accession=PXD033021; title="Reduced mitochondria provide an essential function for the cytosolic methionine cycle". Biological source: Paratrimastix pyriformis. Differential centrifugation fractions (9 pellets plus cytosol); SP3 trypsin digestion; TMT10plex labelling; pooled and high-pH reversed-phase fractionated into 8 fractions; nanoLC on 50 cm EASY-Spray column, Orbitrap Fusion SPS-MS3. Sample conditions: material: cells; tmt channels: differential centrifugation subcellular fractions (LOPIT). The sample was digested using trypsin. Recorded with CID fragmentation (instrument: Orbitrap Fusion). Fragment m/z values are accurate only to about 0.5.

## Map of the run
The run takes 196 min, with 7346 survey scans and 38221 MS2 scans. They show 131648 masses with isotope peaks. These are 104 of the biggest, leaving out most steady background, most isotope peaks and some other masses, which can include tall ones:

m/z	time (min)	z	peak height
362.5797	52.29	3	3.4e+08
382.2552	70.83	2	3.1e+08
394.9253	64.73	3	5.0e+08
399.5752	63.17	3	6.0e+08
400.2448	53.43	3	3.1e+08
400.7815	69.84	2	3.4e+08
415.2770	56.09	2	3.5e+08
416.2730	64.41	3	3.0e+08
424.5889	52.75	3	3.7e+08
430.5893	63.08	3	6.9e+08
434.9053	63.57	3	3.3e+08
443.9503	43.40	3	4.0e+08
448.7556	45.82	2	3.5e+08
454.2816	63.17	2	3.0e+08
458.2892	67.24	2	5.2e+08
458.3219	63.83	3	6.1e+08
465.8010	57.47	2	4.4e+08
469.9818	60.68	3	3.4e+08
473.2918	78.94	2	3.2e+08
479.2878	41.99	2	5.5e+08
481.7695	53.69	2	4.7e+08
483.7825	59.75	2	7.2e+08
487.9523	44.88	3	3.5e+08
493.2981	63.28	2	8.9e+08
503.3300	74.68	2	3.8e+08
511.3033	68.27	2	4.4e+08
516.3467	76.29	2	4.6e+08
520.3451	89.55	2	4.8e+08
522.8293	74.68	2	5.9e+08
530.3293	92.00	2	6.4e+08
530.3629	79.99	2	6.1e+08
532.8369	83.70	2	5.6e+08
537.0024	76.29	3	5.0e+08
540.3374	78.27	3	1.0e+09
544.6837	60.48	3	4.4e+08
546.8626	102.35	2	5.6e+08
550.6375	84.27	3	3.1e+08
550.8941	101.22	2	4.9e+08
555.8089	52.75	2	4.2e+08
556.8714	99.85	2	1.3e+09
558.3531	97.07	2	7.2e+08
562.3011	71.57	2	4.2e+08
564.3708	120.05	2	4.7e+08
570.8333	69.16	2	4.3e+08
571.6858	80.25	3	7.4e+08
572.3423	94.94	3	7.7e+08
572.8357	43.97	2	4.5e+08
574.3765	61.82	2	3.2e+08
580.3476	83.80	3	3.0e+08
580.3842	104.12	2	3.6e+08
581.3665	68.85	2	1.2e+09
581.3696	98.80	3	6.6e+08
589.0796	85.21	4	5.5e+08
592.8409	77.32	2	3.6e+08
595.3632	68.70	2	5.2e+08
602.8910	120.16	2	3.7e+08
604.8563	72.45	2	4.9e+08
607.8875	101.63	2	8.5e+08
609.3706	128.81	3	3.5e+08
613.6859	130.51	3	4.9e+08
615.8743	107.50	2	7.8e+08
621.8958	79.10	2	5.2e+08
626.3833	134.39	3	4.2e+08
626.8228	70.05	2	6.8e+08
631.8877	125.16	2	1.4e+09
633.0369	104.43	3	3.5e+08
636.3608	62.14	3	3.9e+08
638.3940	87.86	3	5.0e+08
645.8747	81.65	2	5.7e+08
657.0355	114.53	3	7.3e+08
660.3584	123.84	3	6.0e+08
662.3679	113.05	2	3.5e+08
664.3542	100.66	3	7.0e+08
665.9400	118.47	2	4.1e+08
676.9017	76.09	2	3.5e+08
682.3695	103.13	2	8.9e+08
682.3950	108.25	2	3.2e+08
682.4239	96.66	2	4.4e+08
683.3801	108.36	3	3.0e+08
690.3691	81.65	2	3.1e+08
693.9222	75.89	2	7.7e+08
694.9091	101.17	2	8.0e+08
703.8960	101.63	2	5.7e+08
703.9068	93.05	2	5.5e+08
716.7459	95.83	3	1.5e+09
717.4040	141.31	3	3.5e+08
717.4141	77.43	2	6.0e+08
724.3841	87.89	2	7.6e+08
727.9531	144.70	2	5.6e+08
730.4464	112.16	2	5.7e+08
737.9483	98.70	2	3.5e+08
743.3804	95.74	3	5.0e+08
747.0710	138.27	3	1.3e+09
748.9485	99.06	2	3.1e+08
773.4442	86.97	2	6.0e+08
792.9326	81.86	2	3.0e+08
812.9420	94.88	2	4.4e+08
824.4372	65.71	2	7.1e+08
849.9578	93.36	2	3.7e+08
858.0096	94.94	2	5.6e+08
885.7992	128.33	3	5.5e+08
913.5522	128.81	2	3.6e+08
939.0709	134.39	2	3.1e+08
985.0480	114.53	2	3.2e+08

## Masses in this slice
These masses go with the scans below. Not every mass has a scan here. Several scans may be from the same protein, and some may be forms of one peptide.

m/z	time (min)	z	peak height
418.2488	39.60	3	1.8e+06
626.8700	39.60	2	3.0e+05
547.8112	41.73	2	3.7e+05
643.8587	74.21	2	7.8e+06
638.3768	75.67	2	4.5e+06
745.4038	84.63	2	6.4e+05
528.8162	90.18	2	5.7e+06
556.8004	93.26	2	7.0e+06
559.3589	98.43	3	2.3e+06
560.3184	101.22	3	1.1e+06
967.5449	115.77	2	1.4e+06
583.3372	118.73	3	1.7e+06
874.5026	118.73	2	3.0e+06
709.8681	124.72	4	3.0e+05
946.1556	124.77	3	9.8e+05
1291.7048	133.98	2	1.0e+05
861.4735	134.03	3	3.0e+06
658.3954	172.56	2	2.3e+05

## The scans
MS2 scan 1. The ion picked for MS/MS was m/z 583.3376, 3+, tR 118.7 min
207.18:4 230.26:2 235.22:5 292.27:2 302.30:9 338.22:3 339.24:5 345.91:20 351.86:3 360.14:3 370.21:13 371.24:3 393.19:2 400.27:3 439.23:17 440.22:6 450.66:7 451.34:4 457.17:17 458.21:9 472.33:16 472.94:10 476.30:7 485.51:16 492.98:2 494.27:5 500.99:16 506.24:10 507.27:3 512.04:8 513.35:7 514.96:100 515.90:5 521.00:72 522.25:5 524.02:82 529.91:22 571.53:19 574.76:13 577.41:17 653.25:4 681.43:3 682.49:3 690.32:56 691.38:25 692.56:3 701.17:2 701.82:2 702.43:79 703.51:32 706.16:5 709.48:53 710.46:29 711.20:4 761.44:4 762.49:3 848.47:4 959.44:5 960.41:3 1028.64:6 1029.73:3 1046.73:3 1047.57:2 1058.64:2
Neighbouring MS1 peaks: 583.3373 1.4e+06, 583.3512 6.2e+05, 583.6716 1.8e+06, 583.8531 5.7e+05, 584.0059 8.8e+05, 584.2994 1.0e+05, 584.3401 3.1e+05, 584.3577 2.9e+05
Peptide matches:
  (tmt)-YLPVPTSAPAALYR (high, 99%)
From: Nucleolar RNA-associated family protein (PAPYR_12486, A0ABQ8U1U5)
Assigned peaks:
302.30,b3 2+
338.22,y2
345.91,y6 2+
393.19,b1
451.34,y3
485.51,b7-H2O 2+
494.27,b7 2+
506.24,b2
507.27,b2 iso1
514.96,y10-H2O 2+
521.00,b8-H2O 2+
522.25,y4
524.02,y10 2+
529.91,b8 2+
577.41,p-H2O 3+
690.32,y6
691.38,y6 iso1
702.43,b4
703.51,b4 iso1
761.44,y7
848.47,y8
1058.64,b8

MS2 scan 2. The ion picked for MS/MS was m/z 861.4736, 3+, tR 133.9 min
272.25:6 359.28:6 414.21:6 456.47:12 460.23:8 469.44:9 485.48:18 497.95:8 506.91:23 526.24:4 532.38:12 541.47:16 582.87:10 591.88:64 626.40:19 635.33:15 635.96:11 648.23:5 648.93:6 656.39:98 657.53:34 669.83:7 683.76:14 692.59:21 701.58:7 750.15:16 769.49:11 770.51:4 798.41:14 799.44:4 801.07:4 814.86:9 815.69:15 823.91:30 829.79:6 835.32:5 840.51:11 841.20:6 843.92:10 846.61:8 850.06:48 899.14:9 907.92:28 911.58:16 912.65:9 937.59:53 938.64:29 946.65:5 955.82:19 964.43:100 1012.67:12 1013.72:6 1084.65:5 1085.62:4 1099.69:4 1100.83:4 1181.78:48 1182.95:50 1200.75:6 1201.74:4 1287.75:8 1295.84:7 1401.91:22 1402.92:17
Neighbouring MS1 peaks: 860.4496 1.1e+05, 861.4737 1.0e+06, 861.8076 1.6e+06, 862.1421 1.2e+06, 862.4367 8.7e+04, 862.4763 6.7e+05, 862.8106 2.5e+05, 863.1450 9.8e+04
Peptide matches:
  (tmt)-AIAPSEITSTSNPFPALPVTSPR (high, 99%)
From: Nucleolar RNA-associated family protein (PAPYR_12486, A0ABQ8U1U5)
Assigned peaks:
272.25,y2
359.28,y3
414.21,b2
456.47,b7 2+
460.23,y4
469.44,y9 2+
485.48,b3
506.91,b8 2+
635.33,b11-H2O 2+
656.39,y6
657.53,y6 iso1
701.58,b12 2+
750.15,b13 2+
769.49,y7
798.41,b6
799.44,b6 iso1
823.91,b14 2+
840.51,y8
907.92,b16 2+
911.58,b7
912.65,b7 iso1
937.59,y9
938.64,y9 iso1
964.43,b17 2+
1012.67,b8 or b18 2+
1084.65,y10
1085.62,y10 iso1
1099.69,b9
1181.78,y11
1200.75,b10
1201.74,b10 iso1
1287.75,b11
1295.84,y12
1401.91,b12
1402.92,b12 iso1

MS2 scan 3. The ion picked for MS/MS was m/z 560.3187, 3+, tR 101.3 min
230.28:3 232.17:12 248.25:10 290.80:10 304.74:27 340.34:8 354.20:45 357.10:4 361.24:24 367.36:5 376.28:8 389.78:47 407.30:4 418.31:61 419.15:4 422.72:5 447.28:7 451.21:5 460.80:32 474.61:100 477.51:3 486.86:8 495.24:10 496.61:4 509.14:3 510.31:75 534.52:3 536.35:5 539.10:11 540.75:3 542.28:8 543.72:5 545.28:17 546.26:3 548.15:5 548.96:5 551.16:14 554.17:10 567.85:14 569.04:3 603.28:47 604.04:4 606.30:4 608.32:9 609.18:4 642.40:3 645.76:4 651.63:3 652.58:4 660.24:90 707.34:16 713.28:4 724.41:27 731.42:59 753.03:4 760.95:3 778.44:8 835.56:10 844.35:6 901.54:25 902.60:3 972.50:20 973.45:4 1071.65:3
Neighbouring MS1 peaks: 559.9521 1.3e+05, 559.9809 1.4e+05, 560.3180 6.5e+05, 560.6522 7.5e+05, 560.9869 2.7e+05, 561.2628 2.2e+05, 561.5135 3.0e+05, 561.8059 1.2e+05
Peptide matches:
  (tmt)-HQLVAGLADALEGR (high, 99%)
From: Nucleolar RNA-associated family protein (PAPYR_12486, A0ABQ8U1U5)
Assigned peaks:
232.17,y2
248.25,b2 2+
304.74,b3 2+
354.20,b4 2+
361.24,y3
367.36,b1
389.78,b5 2+
418.31,b6 2+
422.72,y8 2+
451.21,y9 2+
474.61,b7 2+
486.86,y10 2+
495.24,b2
510.31,b8 2+
536.35,y11 2+
545.28,y5
546.26,y5 iso1
567.85,b9 2+
603.28,b10 2+
608.32,b3
609.18,b3 iso1
642.40,y6-H2O
660.24,y6 or b11 2+
707.34,b4
724.41,b12 2+
731.42,y7
753.03,b13 2+
778.44,b5
835.56,b6
901.54,y9
902.60,y9 iso1
972.50,y10
973.45,y10 iso1
1071.65,y11

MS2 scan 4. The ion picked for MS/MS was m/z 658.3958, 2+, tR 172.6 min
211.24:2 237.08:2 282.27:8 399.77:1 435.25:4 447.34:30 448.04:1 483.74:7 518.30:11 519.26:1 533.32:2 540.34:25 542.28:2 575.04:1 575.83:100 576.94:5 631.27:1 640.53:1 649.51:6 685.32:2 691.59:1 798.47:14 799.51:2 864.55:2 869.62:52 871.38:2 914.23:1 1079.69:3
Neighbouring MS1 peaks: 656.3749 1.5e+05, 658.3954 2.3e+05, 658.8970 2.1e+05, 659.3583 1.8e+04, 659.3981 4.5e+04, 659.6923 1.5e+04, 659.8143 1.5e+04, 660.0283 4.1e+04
Peptide matches: unknown

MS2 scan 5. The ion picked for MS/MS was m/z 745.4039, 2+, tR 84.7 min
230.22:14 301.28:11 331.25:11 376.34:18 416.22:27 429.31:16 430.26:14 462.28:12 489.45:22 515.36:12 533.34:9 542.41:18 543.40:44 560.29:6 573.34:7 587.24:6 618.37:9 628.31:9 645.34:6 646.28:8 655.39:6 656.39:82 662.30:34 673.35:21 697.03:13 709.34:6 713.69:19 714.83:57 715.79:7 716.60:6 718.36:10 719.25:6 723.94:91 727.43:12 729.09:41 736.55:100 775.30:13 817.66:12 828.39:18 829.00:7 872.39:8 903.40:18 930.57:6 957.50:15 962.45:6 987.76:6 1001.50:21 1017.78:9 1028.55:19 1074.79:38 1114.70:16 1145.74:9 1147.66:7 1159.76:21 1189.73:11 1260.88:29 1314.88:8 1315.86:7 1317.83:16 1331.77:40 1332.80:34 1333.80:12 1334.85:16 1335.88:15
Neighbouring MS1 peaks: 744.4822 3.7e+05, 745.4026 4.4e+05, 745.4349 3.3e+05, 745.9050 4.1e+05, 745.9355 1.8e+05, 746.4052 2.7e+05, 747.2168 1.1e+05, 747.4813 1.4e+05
Peptide matches:
  (tmt)-TMAELQNQLGR (high, 99%)
From: Adhesin domain-containing protein (PAPYR_3723, A0ABQ8UMH5)
Assigned peaks:
331.25,b1
462.28,b2
533.34,b3
587.24,y5
645.34,b4-NH3
662.30,b4
736.55,p-H2O 2+
775.30,b5
828.39,y7
903.40,b6
957.50,y8
1028.55,y9

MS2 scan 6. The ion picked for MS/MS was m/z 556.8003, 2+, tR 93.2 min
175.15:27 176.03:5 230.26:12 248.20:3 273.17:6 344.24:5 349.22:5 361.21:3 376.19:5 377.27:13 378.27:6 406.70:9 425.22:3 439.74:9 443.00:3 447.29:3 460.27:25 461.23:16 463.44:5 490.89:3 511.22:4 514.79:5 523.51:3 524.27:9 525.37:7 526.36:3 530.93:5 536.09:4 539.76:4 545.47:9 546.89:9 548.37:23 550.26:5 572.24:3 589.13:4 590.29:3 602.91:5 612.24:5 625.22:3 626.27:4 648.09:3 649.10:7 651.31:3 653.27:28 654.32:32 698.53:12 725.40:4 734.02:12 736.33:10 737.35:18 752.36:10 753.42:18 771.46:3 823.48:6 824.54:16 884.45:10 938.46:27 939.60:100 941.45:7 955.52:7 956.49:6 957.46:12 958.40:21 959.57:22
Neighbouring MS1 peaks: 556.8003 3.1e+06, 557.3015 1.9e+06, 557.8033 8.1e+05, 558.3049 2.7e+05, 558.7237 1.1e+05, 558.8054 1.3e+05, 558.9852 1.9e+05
Peptide matches:
  (tmt)-FFEVADR (high, 99%)
From: Nucleolar RNA-associated family protein (PAPYR_12486, A0ABQ8U1U5)
Assigned peaks:
175.15,y1
273.17,y2-NH3
349.22,a1
361.21,y3
377.27,b1
460.27,y4
524.27,b2
572.24,y5-NH3
653.27,b3
736.33,y6
752.36,b4
823.48,b5
938.46,b6

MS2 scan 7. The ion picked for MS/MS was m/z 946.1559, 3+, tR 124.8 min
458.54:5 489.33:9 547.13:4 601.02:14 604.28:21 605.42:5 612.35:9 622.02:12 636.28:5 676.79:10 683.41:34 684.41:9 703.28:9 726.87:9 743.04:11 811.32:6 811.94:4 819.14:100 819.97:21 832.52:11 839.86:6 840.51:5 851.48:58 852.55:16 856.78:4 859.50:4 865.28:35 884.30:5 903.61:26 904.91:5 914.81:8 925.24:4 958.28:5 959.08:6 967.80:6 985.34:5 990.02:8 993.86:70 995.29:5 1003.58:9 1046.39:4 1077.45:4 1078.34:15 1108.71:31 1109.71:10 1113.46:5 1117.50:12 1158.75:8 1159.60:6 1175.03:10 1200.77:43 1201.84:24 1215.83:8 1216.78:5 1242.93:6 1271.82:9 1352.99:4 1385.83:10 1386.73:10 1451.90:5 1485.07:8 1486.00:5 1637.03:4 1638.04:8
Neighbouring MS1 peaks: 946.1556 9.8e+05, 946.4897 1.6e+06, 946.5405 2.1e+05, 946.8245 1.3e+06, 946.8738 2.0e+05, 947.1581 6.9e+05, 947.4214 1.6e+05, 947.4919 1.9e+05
Peptide matches:
  (tmt)-TPALAPAPC(cam)PFVNAPTVAEVGEENR (high, 99%)
From: Nucleolar RNA-associated family protein (PAPYR_12486, A0ABQ8U1U5)
Assigned peaks:
547.13,y4
601.02,y11 2+
604.28,y5
605.42,y5 iso1
612.35,b4
636.28,y12 2+
683.41,b5
684.41,b5 iso1
703.28,y6
726.87,b12 2+
743.04,y14 2+
819.14,b14 2+
832.52,y7
851.48,b7
852.55,b7 iso1
865.28,y16 2+
903.61,y8
967.80,b17 2+
993.86,y18 2+
1077.45,y20 2+
1108.71,b9
1109.71,b9 iso1
1113.46,y21 2+
1117.50,b20 2+
1200.77,y11
1201.84,y11 iso1
1271.82,y12
1352.99,b11
1385.83,y13
1386.73,y13 iso1
1451.90,b12
1637.03,b14

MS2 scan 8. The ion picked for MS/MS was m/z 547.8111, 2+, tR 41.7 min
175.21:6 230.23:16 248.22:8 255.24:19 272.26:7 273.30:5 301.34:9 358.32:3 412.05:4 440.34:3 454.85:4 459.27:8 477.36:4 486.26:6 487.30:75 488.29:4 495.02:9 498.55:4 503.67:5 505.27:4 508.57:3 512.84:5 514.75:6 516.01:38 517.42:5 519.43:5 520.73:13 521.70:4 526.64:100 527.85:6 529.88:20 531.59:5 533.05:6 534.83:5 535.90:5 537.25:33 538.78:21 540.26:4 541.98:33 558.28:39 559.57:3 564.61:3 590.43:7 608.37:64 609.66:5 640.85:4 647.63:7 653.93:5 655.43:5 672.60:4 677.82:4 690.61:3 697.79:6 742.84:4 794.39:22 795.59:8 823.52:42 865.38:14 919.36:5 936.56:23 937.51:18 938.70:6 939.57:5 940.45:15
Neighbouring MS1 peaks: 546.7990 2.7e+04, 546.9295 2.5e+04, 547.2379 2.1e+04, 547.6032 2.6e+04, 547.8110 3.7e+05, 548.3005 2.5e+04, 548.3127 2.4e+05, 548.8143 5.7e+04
Peptide matches:
  (tmt)-AGEAPPAPR (high, 99%)
From: Adhesin domain-containing protein (PAPYR_3723, A0ABQ8UMH5)
Assigned peaks:
175.21,y1
255.24,y2-NH3
272.26,y2
301.34,b1
358.32,b2
440.34,y4
459.27,a3
487.30,b3
488.29,b3 iso1
537.25,y5
538.78,p-H2O 2+
540.26,b4-H2O
558.28,b4
608.37,y6
655.43,b5
794.39,y8
823.52,b7

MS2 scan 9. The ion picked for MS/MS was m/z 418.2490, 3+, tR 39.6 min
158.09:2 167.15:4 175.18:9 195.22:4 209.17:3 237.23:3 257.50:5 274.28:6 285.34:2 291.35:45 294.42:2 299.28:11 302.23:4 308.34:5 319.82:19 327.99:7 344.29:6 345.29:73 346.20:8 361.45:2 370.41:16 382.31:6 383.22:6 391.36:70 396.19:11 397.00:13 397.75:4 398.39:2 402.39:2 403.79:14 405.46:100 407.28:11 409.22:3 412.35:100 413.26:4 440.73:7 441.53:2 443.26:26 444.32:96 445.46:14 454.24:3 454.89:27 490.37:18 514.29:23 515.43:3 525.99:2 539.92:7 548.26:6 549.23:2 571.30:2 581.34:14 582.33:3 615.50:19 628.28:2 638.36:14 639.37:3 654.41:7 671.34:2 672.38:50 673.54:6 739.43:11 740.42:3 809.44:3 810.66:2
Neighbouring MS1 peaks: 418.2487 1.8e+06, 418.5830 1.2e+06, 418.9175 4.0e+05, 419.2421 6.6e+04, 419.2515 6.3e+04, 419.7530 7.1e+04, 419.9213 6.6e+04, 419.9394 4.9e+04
Peptide matches:
  (tmt)-NVATGHVAVR (high, 99%)
From: Adhesin domain-containing protein (PAPYR_3723, A0ABQ8UMH5)
Assigned peaks:
175.18,y1
274.28,y2
291.35,y5 2+
319.82,y6 2+
344.29,b1
345.29,y3
370.41,y7 2+
396.19,b6-H2O 2+
405.46,b6 2+
412.35,p-H2O 3+
443.26,b2
444.32,y4
445.46,y4 iso1
454.89,b7 2+
490.37,b8 2+
514.29,b3
515.43,b3 iso1
539.92,b9 2+
581.34,y5
582.33,y5 iso1
615.50,b4
638.36,y6
639.37,y6 iso1
654.41,b5-H2O
672.38,b5
673.54,b5 iso1
739.43,y7
740.42,y7 iso1
809.44,b6

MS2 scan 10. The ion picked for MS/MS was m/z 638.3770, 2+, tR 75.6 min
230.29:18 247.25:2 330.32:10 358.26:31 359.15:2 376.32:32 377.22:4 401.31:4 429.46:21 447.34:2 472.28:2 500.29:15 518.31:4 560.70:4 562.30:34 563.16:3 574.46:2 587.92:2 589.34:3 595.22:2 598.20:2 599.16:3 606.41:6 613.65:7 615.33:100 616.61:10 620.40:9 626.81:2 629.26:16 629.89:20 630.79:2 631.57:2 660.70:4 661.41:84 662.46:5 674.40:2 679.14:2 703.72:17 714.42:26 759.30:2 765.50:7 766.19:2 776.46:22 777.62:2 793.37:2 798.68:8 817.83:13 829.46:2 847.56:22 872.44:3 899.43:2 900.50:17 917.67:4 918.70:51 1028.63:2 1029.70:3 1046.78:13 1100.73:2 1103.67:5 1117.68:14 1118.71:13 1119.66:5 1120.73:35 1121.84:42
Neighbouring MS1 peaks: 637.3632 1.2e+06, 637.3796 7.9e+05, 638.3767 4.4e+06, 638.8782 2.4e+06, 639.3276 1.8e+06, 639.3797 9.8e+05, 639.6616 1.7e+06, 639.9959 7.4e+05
Peptide matches:
  (tmt)-QAADVWK(tmt) (high, 99%)
From: Nucleolar RNA-associated family protein (PAPYR_12486, A0ABQ8U1U5)
Assigned peaks:
330.32,a1
358.26,b1
359.15,b1 iso1
376.32,y1
377.22,y1 iso1
401.31,a2
429.46,b2
472.28,a3
500.29,b3
562.30,y2
563.16,y2 iso1
615.33,b4
629.26,p-H2O 2+
661.41,y3
662.46,y3 iso1
714.42,b5
759.30,y4-NH3
776.46,y4
777.62,y4 iso1
829.46,y5-H2O
847.56,y5
900.50,b6
918.70,y6

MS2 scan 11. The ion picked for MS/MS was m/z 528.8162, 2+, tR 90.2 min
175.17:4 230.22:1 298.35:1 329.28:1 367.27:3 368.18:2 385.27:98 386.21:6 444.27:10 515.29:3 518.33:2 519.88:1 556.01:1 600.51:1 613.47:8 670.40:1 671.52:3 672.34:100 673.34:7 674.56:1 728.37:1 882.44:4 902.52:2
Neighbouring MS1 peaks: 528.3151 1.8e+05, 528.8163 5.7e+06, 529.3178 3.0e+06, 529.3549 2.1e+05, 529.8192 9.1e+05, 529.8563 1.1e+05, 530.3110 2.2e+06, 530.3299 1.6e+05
Peptide matches:
  (tmt)-VDLDPIR (high, 99%)
From: Nucleolar RNA-associated family protein (PAPYR_12486, A0ABQ8U1U5)
Assigned peaks:
175.17,y1
329.28,b1
367.27,y3-H2O
385.27,y3
386.21,y3 iso1
444.27,b2
613.47,y5
672.34,b4
673.34,b4 iso1
882.44,b6

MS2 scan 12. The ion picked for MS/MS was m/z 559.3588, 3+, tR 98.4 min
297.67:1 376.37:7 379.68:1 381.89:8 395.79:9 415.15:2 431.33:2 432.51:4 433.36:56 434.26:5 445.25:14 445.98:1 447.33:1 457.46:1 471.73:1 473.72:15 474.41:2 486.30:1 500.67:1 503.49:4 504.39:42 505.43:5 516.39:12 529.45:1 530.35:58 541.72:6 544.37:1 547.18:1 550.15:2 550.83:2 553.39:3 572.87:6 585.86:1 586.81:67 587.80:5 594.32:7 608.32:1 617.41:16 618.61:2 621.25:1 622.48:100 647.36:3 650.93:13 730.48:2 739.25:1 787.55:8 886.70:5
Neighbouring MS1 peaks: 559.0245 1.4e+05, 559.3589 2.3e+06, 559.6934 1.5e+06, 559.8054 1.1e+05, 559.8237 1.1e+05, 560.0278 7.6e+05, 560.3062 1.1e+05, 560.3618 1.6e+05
Peptide matches:
  (tmt)-NLHPVVGLLAGK(tmt) (high, 99%)
From: Nucleolar RNA-associated family protein (PAPYR_12486, A0ABQ8U1U5)
Assigned peaks:
376.37,y1
395.79,b5 2+
433.36,y2
434.26,y2 iso1
445.25,b6 2+ or y11 3+
473.72,b7 2+
504.39,y3
505.43,y3 iso1
530.35,b8 2+
553.39,p-H2O 3+
586.81,b9 2+
594.32,b3
617.41,y4
618.61,y4 iso1
622.48,b10 2+
650.93,b11 2+
730.48,y5
787.55,y6
886.70,y7

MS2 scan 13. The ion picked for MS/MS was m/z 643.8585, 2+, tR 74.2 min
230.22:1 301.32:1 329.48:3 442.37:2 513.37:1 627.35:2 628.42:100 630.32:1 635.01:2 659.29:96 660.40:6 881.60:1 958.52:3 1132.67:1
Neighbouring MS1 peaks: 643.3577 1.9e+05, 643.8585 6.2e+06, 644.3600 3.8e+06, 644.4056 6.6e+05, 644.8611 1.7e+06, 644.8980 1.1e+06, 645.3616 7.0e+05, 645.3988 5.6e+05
Peptide matches:
  (tmt)-VLADPGVAC(cam)R (high, 99%)
From: Nucleolar RNA-associated family protein (PAPYR_12486, A0ABQ8U1U5)
Assigned peaks:
301.32,a1
329.48,b1
442.37,b2
513.37,b3
628.42,b4
659.29,y6
660.40,y6 iso1
881.60,b7
958.52,y9

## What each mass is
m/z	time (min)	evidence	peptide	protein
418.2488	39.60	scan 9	(tmt)-NVATGHVAVR	Adhesin domain-containing protein (A0ABQ8UMH5)
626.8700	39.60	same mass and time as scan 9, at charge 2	(tmt)-NVATGHVAVR	Adhesin domain-containing protein (A0ABQ8UMH5)
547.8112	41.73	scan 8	(tmt)-AGEAPPAPR	Adhesin domain-containing protein (A0ABQ8UMH5)
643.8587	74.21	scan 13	(tmt)-VLADPGVAC(cam)R	Nucleolar RNA-associated family protein (A0ABQ8U1U5)
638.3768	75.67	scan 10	(tmt)-QAADVWK(tmt)	Nucleolar RNA-associated family protein (A0ABQ8U1U5)
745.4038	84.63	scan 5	(tmt)-TMAELQNQLGR	Adhesin domain-containing protein (A0ABQ8UMH5)
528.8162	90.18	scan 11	(tmt)-VDLDPIR	Nucleolar RNA-associated family protein (A0ABQ8U1U5)
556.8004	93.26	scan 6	(tmt)-FFEVADR	Nucleolar RNA-associated family protein (A0ABQ8U1U5)
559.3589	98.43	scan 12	(tmt)-NLHPVVGLLAGK(tmt)	Nucleolar RNA-associated family protein (A0ABQ8U1U5)
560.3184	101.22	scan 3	(tmt)-HQLVAGLADALEGR	Nucleolar RNA-associated family protein (A0ABQ8U1U5)
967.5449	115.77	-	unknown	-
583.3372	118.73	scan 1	(tmt)-YLPVPTSAPAALYR	Nucleolar RNA-associated family protein (A0ABQ8U1U5)
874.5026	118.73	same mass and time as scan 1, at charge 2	(tmt)-YLPVPTSAPAALYR	Nucleolar RNA-associated family protein (A0ABQ8U1U5)
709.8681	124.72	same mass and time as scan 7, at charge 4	(tmt)-TPALAPAPC(cam)PFVNAPTVAEVGEENR	Nucleolar RNA-associated family protein (A0ABQ8U1U5)
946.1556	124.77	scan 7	(tmt)-TPALAPAPC(cam)PFVNAPTVAEVGEENR	Nucleolar RNA-associated family protein (A0ABQ8U1U5)
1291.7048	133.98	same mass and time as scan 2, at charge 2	(tmt)-AIAPSEITSTSNPFPALPVTSPR	Nucleolar RNA-associated family protein (A0ABQ8U1U5)
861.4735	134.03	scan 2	(tmt)-AIAPSEITSTSNPFPALPVTSPR	Nucleolar RNA-associated family protein (A0ABQ8U1U5)
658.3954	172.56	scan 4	unknown	-

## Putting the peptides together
- Scans 1, 2, 3, 6, 7, 10, 11, 12 and 13: 9 peptides of Nucleolar RNA-associated family protein (PAPYR_12486, A0ABQ8U1U5). These scans cover residues 36-58, 700-709, 820-851, 1131-1144, 1264-1270, 1321-1334, 1373-1384 and 1420-1426 of its 1499 residues.
- Scans 5, 8 and 9: 3 peptides of Adhesin domain-containing protein (PAPYR_3723, A0ABQ8UMH5). These scans cover residues 286-305 and 319-328 of its 452 residues.